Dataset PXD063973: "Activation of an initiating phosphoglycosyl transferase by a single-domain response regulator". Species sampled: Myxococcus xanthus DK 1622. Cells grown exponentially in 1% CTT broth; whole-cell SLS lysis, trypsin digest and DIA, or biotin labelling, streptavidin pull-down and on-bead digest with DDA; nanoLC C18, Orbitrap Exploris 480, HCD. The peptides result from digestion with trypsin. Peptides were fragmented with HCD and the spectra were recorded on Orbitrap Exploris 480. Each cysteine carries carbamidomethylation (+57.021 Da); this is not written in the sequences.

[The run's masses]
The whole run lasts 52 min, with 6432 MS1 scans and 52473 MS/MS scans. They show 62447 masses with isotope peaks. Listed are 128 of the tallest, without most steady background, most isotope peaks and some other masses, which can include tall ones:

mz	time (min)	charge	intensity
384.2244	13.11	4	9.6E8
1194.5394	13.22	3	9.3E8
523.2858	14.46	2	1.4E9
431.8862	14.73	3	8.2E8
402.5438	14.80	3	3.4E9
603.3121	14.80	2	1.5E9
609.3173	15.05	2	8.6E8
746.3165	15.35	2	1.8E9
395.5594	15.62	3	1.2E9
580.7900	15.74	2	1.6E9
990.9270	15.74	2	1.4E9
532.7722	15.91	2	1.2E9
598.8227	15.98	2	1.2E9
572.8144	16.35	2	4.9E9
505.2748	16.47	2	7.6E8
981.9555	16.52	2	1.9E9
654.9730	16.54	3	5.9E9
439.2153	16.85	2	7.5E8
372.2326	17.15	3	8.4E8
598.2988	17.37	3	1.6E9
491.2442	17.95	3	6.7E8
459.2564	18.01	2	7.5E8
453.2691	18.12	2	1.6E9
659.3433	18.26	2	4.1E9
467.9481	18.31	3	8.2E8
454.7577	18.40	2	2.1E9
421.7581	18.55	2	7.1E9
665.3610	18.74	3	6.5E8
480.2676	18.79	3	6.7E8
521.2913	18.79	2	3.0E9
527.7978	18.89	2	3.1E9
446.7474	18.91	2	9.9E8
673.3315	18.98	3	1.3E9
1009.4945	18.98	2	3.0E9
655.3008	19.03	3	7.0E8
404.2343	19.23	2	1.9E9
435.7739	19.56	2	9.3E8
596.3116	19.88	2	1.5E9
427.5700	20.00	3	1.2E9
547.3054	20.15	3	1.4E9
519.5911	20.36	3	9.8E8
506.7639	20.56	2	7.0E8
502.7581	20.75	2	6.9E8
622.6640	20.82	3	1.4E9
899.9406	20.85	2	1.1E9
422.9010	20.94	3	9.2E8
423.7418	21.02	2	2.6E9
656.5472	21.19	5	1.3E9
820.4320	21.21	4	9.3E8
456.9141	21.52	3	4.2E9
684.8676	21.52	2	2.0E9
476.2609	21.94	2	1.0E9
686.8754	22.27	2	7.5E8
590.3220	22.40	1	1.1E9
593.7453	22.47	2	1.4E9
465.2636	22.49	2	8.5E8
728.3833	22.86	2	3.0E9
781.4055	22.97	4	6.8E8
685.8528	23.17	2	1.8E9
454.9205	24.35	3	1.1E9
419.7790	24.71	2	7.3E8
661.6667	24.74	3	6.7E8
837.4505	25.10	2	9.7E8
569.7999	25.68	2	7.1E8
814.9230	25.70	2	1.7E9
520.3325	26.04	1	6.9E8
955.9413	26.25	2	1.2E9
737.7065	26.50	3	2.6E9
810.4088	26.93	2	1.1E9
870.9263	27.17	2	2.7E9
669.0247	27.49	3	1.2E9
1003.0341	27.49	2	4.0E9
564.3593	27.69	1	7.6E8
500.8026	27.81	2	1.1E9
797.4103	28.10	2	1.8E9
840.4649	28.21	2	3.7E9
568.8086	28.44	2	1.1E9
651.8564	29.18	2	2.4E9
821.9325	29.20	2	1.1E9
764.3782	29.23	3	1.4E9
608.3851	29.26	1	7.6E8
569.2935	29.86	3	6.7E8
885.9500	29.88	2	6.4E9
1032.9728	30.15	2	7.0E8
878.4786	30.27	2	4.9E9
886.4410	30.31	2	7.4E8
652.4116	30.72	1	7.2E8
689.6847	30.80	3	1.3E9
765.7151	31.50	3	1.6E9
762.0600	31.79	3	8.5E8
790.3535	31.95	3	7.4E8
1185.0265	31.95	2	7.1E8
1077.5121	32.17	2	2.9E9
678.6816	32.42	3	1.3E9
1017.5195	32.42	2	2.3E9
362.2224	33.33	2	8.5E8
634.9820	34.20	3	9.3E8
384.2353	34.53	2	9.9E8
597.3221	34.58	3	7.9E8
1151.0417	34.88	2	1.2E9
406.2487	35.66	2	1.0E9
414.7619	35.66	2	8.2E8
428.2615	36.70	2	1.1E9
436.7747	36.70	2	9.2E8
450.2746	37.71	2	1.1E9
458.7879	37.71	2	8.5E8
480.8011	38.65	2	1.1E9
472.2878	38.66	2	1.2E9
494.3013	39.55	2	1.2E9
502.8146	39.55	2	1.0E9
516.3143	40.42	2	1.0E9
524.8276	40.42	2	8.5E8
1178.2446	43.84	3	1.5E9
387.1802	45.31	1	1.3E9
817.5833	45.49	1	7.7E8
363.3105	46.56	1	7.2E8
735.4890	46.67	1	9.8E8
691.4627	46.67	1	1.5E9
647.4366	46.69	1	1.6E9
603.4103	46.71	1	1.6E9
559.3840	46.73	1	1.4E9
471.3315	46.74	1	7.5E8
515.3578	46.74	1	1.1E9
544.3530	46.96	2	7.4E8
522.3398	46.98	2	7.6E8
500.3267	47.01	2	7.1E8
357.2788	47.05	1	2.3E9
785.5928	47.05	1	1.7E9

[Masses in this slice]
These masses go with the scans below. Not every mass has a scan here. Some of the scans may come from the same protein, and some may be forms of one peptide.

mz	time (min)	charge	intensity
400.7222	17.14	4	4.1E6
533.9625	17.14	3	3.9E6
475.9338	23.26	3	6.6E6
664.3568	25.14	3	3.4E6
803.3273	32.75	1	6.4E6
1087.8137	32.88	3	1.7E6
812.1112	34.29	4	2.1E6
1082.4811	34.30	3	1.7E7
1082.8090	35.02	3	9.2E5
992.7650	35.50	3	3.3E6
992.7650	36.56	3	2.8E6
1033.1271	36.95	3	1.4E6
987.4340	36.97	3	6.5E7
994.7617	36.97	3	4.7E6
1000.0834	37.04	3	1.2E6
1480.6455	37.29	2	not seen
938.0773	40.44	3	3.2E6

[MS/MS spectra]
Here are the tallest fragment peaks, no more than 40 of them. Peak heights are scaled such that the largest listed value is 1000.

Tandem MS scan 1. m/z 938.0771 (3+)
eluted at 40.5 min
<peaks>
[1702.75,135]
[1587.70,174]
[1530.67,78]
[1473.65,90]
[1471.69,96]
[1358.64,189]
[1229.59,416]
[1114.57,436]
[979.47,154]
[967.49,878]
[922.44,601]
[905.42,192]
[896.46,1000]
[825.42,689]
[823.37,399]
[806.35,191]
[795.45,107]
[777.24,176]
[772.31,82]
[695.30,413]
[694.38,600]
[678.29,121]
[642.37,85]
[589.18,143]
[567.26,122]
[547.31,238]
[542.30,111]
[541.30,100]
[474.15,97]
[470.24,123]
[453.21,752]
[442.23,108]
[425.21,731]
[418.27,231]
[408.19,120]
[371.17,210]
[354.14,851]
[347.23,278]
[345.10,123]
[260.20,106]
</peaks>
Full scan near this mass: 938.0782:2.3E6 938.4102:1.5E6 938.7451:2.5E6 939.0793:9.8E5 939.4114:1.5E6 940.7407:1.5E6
Top hit: [Gln->pyro-Glu]-QQNVNQQVGMDGGDEDFAAMFEASLK
Probability correct: 0.99
Source protein: Small ribosomal subunit protein bS1 (rpsA, Q1D5U8)
Annotated peaks: 260.20 = y2, 345.10 = int DGGD, 347.23 = y3, 354.14 = b3, 371.17 = int NQQ, 418.27 = y4, 425.21 = a4, 453.21 = b4, 470.24 = int VNQQ, 547.31 = y5, 567.26 = b5, 678.29 = b6-NH3, 694.38 = y6, 695.30 = b6, 806.35 = b7-NH3, 823.37 = b7, 825.42 = y7, 896.46 = y8, 905.42 = b8-NH3, 922.44 = b8, 967.49 = y9, 979.47 = b9, 1114.57 = y10, 1229.59 = y11, 1358.64 = y12, 1473.65 = y13, 1530.67 = y14, 1587.70 = y15, 1702.75 = y16

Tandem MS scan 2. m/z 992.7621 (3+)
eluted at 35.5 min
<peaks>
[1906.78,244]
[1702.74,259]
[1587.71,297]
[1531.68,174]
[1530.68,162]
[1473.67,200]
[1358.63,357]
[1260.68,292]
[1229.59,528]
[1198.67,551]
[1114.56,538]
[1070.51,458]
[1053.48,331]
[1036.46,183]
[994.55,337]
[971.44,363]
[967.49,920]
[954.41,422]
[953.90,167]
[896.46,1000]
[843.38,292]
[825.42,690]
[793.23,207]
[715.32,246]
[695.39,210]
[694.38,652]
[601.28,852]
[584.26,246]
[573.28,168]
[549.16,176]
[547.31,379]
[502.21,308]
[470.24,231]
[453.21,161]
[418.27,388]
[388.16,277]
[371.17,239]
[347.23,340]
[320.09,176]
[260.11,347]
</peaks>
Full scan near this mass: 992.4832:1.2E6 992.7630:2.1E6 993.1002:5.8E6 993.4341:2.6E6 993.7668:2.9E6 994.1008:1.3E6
Relative to scan 1, the neutral mass is about 164.06 Da heavier. Shared peaks include scan 1's y9, y10, y11, y12, y13, y14, y15 and y16.
Top hit: MQQNVNQQVGM[Oxidation]DGGDEDFAAMFEASLK
Probability correct: 0.99
Source protein: Small ribosomal subunit protein bS1 (rpsA, Q1D5U8)
Annotated peaks: 260.11 = b2, 320.09 = int GM[Oxidation]D, 347.23 = y3, 371.17 = int QQN, 388.16 = b3, 418.27 = y4, 470.24 = int QQNV, 502.21 = b4, 547.31 = y5, 573.28 = a5, 601.28 = b5, 694.38 = y6, 715.32 = b6, 825.42 = y7, 843.38 = b7, 896.46 = y8, 953.90 = y18++, 954.41 = b8-NH3, 967.49 = y9, 971.44 = b8, 1053.48 = b9-NH3, 1070.51 = b9, 1114.56 = y10, 1229.59 = y11, 1358.63 = y12, 1473.67 = y13, 1530.68 = y14, 1531.68 = y14 isotope, 1587.71 = y15, 1702.74 = y16, 1906.78 = y18

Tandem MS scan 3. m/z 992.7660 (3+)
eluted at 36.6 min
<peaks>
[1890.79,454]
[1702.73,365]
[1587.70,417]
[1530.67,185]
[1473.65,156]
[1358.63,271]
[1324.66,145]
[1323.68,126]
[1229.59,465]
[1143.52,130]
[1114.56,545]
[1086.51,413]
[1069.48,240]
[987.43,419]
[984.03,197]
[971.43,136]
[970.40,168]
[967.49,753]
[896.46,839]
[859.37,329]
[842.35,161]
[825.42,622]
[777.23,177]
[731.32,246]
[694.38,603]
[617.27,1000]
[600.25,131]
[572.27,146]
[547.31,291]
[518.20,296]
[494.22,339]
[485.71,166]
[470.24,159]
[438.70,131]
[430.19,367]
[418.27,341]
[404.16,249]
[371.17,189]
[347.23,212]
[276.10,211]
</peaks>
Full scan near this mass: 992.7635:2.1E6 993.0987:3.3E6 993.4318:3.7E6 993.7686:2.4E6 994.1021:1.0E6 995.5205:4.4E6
Same precursor as scan 2. A modification may sit on another residue here, which would move the fragments between the two sites. Recurring here: scan 2's y9, y10, y11, y12, y13, y14, y15 and y16.
Top hit: M[Oxidation]QQNVNQQVGMDGGDEDFAAMFEASLK
Probability correct: 0.99
Source protein: Small ribosomal subunit protein bS1 (rpsA, Q1D5U8)
Annotated peaks: 276.10 = b2, 347.23 = y3, 371.17 = int QQN, 404.16 = b3, 418.27 = y4, 470.24 = int QQNV, 518.20 = b4, 547.31 = y5, 600.25 = b5-NH3, 617.27 = b5, 694.38 = y6, 731.32 = b6, 825.42 = y7, 842.35 = b7-NH3, 859.37 = b7, 896.46 = y8, 967.49 = y9, 970.40 = b8-NH3, 971.43 = parent-CH4SO+++, 987.43 = b8, 1069.48 = b9-NH3, 1086.51 = b9, 1114.56 = y10, 1143.52 = b10, 1229.59 = y11, 1358.63 = y12, 1473.65 = y13, 1530.67 = y14, 1587.70 = y15, 1702.73 = y16, 1890.79 = y18

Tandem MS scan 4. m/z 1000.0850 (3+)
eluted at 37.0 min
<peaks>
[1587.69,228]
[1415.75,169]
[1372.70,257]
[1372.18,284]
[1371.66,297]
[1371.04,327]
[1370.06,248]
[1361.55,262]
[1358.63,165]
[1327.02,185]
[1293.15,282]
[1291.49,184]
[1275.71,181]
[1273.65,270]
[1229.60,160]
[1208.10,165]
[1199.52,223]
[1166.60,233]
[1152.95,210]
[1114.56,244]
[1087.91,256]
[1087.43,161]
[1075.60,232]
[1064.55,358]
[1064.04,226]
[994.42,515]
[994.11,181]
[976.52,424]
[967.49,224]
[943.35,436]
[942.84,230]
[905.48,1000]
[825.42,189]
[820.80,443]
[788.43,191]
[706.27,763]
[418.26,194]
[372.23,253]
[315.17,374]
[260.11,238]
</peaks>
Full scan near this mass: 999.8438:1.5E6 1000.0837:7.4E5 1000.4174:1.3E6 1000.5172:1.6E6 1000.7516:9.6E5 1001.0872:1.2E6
Top hit: MQQNVNQQVGMDGGDEDFAAMFEASLK and a potassium ion in place of a proton (+37.956 Da), position not fixed by the fragments
Probability correct: 0.40
Source protein: Small ribosomal subunit protein bS1 (rpsA, Q1D5U8), if the peptide is right
Annotated peaks: 260.11 = b2, 418.26 = y4, 825.42 = y7, 967.49 = y9, 994.42 = parent-NH3+++, 1114.56 = y10, 1229.60 = y11, 1358.63 = y12, 1361.55 = y25-NH3++, 1370.06 = y25++, 1587.69 = y15

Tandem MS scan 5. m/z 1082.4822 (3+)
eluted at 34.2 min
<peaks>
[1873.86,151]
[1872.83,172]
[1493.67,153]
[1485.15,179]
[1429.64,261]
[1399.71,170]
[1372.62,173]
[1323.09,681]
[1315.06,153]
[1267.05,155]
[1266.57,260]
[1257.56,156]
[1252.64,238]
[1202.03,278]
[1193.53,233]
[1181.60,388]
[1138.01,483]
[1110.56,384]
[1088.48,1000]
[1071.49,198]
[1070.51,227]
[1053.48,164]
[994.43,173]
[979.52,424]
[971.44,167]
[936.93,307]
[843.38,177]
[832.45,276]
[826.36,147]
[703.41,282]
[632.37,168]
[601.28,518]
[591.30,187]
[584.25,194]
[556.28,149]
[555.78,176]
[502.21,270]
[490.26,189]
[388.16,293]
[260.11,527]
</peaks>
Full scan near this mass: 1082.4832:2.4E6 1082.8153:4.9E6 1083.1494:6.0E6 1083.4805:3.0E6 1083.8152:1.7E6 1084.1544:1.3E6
Against scan 2, the neutral mass is about 269.16 Da heavier. The peaks in common include scan 2's b2, b3, b4, b5, b7, b8 and b9. Shifted by that mass, divided by the ion's charge: that scan's y18++ to 1088.48 (y20++ here).
Top hit: MQQNVNQQVGMDGGDEDFAAMFEASLKER
Probability correct: 0.99
Source protein: Small ribosomal subunit protein bS1 (rpsA, Q1D5U8)
Annotated peaks: 260.11 = b2, 388.16 = b3, 490.26 = y8++, 502.21 = b4, 555.78 = y9++, 584.25 = b5-NH3, 591.30 = y10++, 601.28 = b5, 632.37 = y5, 703.41 = y6, 826.36 = b7-NH3, 832.45 = y7, 843.38 = b7, 936.93 = y17++, 971.44 = b8, 979.52 = y8, 994.43 = y18++, 1053.48 = b9-NH3, 1070.51 = b9, 1088.48 = y20++, 1110.56 = y9, 1138.01 = y21++, 1181.60 = y10, 1193.53 = y22-NH3++, 1202.03 = y22++, 1252.64 = y11, 1257.56 = y23-NH3++, 1323.09 = y24++, 1372.62 = y25++, 1399.71 = y12, 1429.64 = y26++, 1485.15 = y27-NH3++, 1493.67 = y27++

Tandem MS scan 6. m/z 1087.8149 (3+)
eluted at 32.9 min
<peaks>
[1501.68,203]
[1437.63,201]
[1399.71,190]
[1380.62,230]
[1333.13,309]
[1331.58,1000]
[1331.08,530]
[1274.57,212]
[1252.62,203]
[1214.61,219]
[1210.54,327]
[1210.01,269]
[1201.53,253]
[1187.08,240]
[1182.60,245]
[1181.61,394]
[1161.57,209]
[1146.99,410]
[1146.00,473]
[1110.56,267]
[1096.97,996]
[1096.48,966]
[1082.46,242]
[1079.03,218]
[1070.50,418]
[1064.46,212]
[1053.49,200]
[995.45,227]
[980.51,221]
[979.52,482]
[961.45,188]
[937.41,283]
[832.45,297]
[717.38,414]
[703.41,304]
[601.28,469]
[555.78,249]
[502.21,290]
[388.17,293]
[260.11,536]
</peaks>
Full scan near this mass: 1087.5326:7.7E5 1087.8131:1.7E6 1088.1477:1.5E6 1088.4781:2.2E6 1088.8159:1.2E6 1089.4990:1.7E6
Relative to scan 5, the neutral mass is about 16.00 Da heavier. The peaks in common include that scan's y6, y7, y8, y9, y9++, y10, y11 and y12. Moved by the same mass, divided by the ion's charge: scan 5's y20++ to 1096.48, y21++ to 1146.00, y22++ to 1210.01, y24++ to 1331.08, y25++ to 1380.62.
Top hit: MQQNVNQQVGM[Oxidation]DGGDEDFAAMFEASLKER
Probability correct: 0.99
Source protein: Small ribosomal subunit protein bS1 (rpsA, Q1D5U8)
Annotated peaks: 260.11 = b2, 388.17 = b3, 502.21 = b4, 555.78 = y9++, 601.28 = b5, 703.41 = y6, 832.45 = y7, 979.52 = y8, 1053.49 = b9-NH3, 1070.50 = b9, 1096.48 = y20++, 1110.56 = y9, 1146.00 = y21++, 1181.61 = y10, 1201.53 = y22-NH3++, 1210.01 = y22++, 1252.62 = y11, 1274.57 = b11, 1331.08 = y24++, 1331.58 = y24++ isotope, 1380.62 = y25++, 1399.71 = y12, 1437.63 = y26++, 1501.68 = y27++

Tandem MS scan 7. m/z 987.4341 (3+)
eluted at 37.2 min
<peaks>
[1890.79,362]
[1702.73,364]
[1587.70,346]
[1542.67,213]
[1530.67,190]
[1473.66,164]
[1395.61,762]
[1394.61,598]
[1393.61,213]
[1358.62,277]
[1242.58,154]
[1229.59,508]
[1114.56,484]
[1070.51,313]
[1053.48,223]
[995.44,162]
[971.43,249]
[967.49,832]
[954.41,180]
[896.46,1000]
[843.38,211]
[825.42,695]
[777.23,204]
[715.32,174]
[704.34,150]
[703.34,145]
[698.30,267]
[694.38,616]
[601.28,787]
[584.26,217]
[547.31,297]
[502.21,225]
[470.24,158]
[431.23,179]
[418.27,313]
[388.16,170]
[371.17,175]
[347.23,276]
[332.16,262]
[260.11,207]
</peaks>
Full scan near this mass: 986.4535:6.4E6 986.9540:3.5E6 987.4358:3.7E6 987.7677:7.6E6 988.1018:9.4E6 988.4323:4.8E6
Compared with scan 2, the neutral mass is about 15.98 Da lighter. The peaks in common include scan 2's y9, y10, y11, y12, y13, y14, y15 and y16. Shifted by that mass: scan 2's y18 to 1890.79.
Top hit: MQQNVNQQVGMDGGDEDFAAMFEASLK
Probability correct: 0.99
Source protein: Small ribosomal subunit protein bS1 (rpsA, Q1D5U8)
Annotated peaks: 260.11 = b2, 347.23 = y3, 371.17 = int QQN, 388.16 = b3, 418.27 = y4, 470.24 = int QQNV, 502.21 = b4, 547.31 = y5, 584.26 = b5-NH3, 601.28 = b5, 694.38 = y6, 715.32 = b6, 825.42 = y7, 843.38 = b7, 896.46 = y8, 954.41 = b8-NH3, 967.49 = y9, 971.43 = b8, 995.44 = y19++, 1053.48 = b9-NH3, 1070.51 = b9, 1114.56 = y10, 1229.59 = y11, 1358.62 = y12, 1473.66 = y13, 1530.67 = y14, 1587.70 = y15, 1702.73 = y16, 1890.79 = y18

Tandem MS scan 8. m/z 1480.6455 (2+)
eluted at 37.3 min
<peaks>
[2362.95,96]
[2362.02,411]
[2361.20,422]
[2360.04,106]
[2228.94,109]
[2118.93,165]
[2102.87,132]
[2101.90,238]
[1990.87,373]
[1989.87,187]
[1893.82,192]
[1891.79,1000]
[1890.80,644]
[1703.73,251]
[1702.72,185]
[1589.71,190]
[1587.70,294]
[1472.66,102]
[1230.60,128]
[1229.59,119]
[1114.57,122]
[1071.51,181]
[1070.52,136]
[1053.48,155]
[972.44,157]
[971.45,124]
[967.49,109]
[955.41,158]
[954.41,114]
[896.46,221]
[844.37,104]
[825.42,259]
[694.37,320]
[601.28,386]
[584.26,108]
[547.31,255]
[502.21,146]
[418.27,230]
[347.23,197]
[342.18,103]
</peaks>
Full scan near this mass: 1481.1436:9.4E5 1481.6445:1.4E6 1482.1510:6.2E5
Same neutral mass as scan 7, in a different charge state and at about the same time. Shared peaks include scan 7's y7, y8, y9, y10, y11, y15, y16 and y18.
Top hit: MQQNVNQQVGMDGGDEDFAAMFEASLK
Probability correct: 0.99
Source protein: Small ribosomal subunit protein bS1 (rpsA, Q1D5U8)
Annotated peaks: 342.18 = int QNV, 347.23 = y3, 418.27 = y4, 502.21 = b4, 547.31 = y5, 601.28 = b5, 694.37 = y6, 825.42 = y7, 896.46 = y8, 954.41 = b8-NH3, 967.49 = y9, 1053.48 = b9-NH3, 1070.52 = b9, 1114.57 = y10, 1229.59 = y11, 1230.60 = y11 isotope, 1587.70 = y15, 1702.72 = y16, 1703.73 = y16 isotope, 1890.80 = y18, 1891.79 = y18 isotope, 1989.87 = y19, 1990.87 = y19 isotope, 2228.94 = y21-NH3, 2360.04 = y22

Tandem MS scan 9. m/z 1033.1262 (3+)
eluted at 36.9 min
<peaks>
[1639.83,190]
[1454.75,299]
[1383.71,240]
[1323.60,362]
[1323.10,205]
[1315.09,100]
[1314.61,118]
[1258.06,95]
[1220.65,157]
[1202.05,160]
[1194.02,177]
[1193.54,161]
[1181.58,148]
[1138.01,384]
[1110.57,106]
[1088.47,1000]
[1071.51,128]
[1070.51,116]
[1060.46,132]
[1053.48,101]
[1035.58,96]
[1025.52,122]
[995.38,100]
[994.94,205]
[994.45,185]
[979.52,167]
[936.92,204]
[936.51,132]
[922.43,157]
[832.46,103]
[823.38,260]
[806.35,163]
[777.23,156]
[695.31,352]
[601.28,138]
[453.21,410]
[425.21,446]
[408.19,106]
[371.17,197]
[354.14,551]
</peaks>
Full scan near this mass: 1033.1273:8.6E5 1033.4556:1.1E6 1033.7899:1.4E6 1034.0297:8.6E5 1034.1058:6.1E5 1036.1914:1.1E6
Relative to scan 1, the neutral mass is about 285.15 Da heavier. The peaks in common include scan 1's b3, b4, b6, b7 and b8. Moved by the same mass: scan 1's y5 to 832.46 (y7 here), y6 to 979.52 (y8 here), y7 to 1110.57 (y9 here), y8 to 1181.58 (y10 here).
Top hit: [Gln->pyro-Glu]-QQNVNQQVGMDGGDEDFAAMFEASLKER
Probability correct: 0.90
Source protein: Small ribosomal subunit protein bS1 (rpsA, Q1D5U8)
Annotated peaks: 354.14 = b3, 371.17 = int NQQ, 425.21 = a4, 453.21 = b4, 695.31 = b6, 806.35 = b7-NH3, 823.38 = b7, 832.46 = y7, 922.43 = b8, 936.92 = y17++, 979.52 = y8, 994.45 = y18++, 1088.47 = y20++, 1110.57 = y9, 1138.01 = y21++, 1181.58 = y10, 1193.54 = y22-NH3++, 1202.05 = y22++, 1323.10 = y24++, 1323.60 = y24++ isotope

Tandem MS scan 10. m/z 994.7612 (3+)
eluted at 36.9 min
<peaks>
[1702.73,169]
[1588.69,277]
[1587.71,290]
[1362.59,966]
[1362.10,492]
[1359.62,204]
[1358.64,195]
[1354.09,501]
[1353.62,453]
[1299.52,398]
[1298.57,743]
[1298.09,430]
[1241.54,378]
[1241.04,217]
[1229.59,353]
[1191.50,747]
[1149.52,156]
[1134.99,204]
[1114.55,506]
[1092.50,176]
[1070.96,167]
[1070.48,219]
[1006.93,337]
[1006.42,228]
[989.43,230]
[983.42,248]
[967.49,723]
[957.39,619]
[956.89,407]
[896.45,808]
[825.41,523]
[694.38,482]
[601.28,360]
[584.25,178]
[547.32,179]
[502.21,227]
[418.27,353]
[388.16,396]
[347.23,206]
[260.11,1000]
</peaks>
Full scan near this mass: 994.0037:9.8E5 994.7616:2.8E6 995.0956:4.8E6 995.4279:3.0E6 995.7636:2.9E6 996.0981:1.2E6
Top hit: unknown

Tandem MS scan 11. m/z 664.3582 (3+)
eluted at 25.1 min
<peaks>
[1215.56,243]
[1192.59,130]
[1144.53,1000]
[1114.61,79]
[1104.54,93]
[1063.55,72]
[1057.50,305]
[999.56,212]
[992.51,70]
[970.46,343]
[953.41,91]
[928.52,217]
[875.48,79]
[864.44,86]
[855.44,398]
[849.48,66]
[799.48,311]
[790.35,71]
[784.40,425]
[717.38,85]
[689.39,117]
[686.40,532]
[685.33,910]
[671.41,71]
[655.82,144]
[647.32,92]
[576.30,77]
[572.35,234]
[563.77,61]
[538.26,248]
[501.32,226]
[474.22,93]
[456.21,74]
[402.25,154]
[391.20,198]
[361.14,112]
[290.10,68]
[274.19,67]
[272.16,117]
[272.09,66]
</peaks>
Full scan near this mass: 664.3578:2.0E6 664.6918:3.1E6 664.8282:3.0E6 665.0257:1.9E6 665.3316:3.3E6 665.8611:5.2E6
Top hit: LKEASTSFQAELNAVQVR
Probability correct: 0.99
Source protein: Transcriptional regulator, AraC family (MXAN_0631, Q1DEM4)
Annotated peaks: 274.19 = y2, 402.25 = y3, 501.32 = y4, 572.35 = y5, 686.40 = y6, 717.38 = b7, 799.48 = y7, 864.44 = b8, 928.52 = y8, 992.51 = b9, 999.56 = y9, 1063.55 = b10, 1192.59 = b11
Another precursor seems to contribute: KNMEASEYYSVLSDVQK, charge 3, m/z 664.32; its peaks: 576.30 = y5, 689.39 = y6, 790.35 = b7, 953.41 = b8

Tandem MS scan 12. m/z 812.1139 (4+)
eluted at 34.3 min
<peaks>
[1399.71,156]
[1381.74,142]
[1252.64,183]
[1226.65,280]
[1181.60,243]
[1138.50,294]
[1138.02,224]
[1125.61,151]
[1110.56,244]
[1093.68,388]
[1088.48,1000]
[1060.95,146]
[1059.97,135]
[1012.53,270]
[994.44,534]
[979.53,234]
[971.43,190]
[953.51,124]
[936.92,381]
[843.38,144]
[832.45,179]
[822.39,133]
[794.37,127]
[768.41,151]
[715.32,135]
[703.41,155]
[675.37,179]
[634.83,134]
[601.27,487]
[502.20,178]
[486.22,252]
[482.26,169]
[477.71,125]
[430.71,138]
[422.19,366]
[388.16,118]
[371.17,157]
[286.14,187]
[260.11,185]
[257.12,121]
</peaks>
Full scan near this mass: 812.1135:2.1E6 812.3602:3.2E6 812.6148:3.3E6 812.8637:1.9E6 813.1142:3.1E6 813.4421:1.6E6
Same neutral mass as scan 5, in a different charge state and at about the same time. Recurring here: scan 5's y9, y10, y11, y12, y17++, y18++, y20++ and y21++.
Top hit: MQQNVNQQVGMDGGDEDFAAMFEASLKER
Probability correct: 0.99
Source protein: Small ribosomal subunit protein bS1 (rpsA, Q1D5U8)
Annotated peaks: 257.12 = int QQ, 260.11 = b2, 371.17 = int QQN, 388.16 = b3, 502.20 = b4, 601.27 = b5, 703.41 = y6, 715.32 = b6, 822.39 = y14++, 832.45 = y7, 843.38 = b7, 936.92 = y17++, 971.43 = b8, 979.53 = y8, 994.44 = y18++, 1059.97 = y19++, 1088.48 = y20++, 1110.56 = y9, 1138.02 = y21++, 1181.60 = y10, 1252.64 = y11, 1399.71 = y12

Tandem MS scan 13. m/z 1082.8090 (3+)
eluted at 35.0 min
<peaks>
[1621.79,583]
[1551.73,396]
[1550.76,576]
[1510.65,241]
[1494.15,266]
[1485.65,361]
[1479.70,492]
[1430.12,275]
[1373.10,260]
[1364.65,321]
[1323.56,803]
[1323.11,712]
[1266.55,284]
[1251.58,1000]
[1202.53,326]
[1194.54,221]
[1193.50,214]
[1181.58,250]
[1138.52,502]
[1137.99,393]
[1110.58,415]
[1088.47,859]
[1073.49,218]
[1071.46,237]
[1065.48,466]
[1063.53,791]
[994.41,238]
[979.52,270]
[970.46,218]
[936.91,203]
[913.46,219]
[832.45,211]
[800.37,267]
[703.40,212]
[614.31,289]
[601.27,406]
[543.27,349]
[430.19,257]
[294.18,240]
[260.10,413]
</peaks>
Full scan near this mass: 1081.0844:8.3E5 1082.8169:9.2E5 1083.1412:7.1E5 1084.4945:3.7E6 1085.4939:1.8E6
Compared with scan 12, this peptide measures about 0.98 Da heavier. Recurring here: that scan's y6, y7, y8, y9, y10, y17++, y20++ and y21++.
Top hit: MQQNVNQQ[Deamidated]VGMDGGDEDFAAMFEASLKER
Probability correct: 0.60
Other possibilities: MQQNVN[Deamidated]QQVGMDGGDEDFAAMFEASLKER [0.20]; MQQNVNQ[Deamidated]QVGMDGGDEDFAAMFEASLKER [0.15]
Source protein: Small ribosomal subunit protein bS1 (rpsA, Q1D5U8)
Annotated peaks under the best match: 260.10 = b2, 601.27 = b5, 703.40 = y6, 832.45 = y7, 936.91 = y17++, 979.52 = y8, 994.41 = y18++, 1071.46 = b9, 1088.47 = y20++, 1110.58 = y9, 1137.99 = y21++, 1181.58 = y10, 1193.50 = y22-H2O++, 1202.53 = y22++, 1266.55 = y23++, 1323.56 = y24++, 1373.10 = y25++, 1430.12 = y26++, 1485.65 = y27-NH3++, 1494.15 = y27++

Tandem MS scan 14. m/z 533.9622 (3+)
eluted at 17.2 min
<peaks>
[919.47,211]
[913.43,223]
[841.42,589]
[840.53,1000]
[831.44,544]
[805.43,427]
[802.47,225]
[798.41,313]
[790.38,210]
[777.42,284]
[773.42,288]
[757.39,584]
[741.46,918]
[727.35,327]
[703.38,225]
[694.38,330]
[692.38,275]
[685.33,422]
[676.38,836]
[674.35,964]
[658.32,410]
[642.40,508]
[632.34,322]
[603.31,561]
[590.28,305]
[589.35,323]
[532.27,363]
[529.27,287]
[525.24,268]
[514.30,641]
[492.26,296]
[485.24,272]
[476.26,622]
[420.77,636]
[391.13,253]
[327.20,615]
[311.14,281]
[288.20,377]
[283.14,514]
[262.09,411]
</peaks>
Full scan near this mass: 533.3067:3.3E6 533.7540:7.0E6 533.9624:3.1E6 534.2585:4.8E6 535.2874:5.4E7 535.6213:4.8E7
Top hit: ERGGDGILKEGEIVK
Probability correct: 0.60
Source protein: Small ribosomal subunit protein bS1 (rpsA, Q1D5U8), if the peptide is right
Annotated peaks: 685.33 = b7, 798.41 = b8, 802.47 = y7
Another precursor seems to contribute: M[Oxidation]NESIAMVR, charge 2, m/z 533.75; its peaks: 262.09 = b2, 391.13 = b3, 476.26 = y4, 589.35 = y5, 676.38 = y6, 805.43 = y7, 919.47 = y8

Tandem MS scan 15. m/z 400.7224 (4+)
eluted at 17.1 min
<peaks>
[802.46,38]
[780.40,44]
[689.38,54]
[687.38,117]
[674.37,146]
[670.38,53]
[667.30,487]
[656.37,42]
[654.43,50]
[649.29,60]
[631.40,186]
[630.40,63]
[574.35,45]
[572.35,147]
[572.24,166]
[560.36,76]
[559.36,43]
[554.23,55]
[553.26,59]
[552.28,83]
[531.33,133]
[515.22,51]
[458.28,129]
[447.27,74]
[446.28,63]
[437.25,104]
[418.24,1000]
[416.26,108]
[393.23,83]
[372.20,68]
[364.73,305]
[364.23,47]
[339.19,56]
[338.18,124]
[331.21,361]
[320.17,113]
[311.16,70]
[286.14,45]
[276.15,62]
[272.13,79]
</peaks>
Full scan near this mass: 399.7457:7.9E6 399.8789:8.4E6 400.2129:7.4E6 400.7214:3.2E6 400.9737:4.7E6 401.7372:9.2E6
Top hit: ERGGDGILKEGEIVK
Probability correct: 0.90
Source protein: Small ribosomal subunit protein bS1 (rpsA, Q1D5U8)
Annotated peaks: 286.14 = int DGI, 393.23 = y7-NH3++, 458.28 = y8++, 515.22 = b5, 554.23 = b6-H2O, 572.24 = b6, 656.37 = y6-H2O, 674.37 = y6, 780.40 = b8-H2O, 802.46 = y7

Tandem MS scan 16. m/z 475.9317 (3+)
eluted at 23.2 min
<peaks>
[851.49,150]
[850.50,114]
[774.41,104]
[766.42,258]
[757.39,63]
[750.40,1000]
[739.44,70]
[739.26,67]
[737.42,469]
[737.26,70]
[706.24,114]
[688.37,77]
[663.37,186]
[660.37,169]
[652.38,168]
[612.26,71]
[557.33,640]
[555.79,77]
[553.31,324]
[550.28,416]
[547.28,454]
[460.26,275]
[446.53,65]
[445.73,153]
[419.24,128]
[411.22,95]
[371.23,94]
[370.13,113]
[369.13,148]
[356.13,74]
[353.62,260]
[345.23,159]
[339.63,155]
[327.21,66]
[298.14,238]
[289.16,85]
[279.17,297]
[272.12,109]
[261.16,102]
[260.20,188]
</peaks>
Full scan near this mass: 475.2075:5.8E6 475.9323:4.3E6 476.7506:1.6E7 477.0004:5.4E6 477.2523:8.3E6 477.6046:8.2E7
Top hit: GRLPEVNLSDVAR
Probability correct: 0.99
Source protein: Transcriptional regulator, AraC family (MXAN_0631, Q1DEM4)
Annotated peaks: 327.21 = b3, 345.23 = y3, 460.26 = y4, 547.28 = y5, 550.28 = y10++, 553.31 = b5, 652.38 = b6, 660.37 = y6, 757.39 = y7-NH3, 766.42 = b7, 774.41 = y7

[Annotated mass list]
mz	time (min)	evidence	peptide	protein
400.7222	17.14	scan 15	ERGGDGILKEGEIVK	rpsA
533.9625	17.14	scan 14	ERGGDGILKEGEIVK (uncertain)	rpsA, if the peptide is right
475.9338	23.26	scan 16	GRLPEVNLSDVAR	Transcriptional regulator, AraC family (Q1DEM4)
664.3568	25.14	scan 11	LKEASTSFQAELNAVQVR	Transcriptional regulator, AraC family (Q1DEM4)
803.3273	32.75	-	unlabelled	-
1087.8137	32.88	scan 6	MQQNVNQQVGM[Oxidation]DGGDEDFAAMFEASLKER	rpsA
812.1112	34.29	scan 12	MQQNVNQQVGMDGGDEDFAAMFEASLKER	rpsA
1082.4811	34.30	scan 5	MQQNVNQQVGMDGGDEDFAAMFEASLKER	rpsA
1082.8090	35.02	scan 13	MQQNVNQQ[Deamidated]VGMDGGDEDFAAMFEASLKER (site uncertain)	rpsA
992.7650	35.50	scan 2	MQQNVNQQVGM[Oxidation]DGGDEDFAAMFEASLK	rpsA
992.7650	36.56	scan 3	M[Oxidation]QQNVNQQVGMDGGDEDFAAMFEASLK	rpsA
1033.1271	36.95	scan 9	[Gln->pyro-Glu]-QQNVNQQVGMDGGDEDFAAMFEASLKER	rpsA
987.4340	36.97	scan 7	MQQNVNQQVGMDGGDEDFAAMFEASLK	rpsA
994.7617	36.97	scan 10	unlabelled	-
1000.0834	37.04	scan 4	MQQNVNQQVGMDGGDEDFAAMFEASLK + a potassium ion in place of a proton (+37.956 Da) (site open) (only a guess)	rpsA, if the peptide is right
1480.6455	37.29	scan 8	MQQNVNQQVGMDGGDEDFAAMFEASLK	rpsA
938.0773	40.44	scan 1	[Gln->pyro-Glu]-QQNVNQQVGMDGGDEDFAAMFEASLK	rpsA

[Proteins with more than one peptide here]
- Scans 1, 2, 3, 5, 6, 7, 8, 9, 12, 13 and 15: 5 peptides of Small ribosomal subunit protein bS1 (rpsA, Q1D5U8). These scans cover residues 1-42 of its 570 residues. Scans 4 and 14 may belong here too.
- Scans 11 and 16: 2 peptides of Transcriptional regulator, AraC family (MXAN_0631, Q1DEM4). These scans cover residues 132-144 and 157-174 of its 257 residues.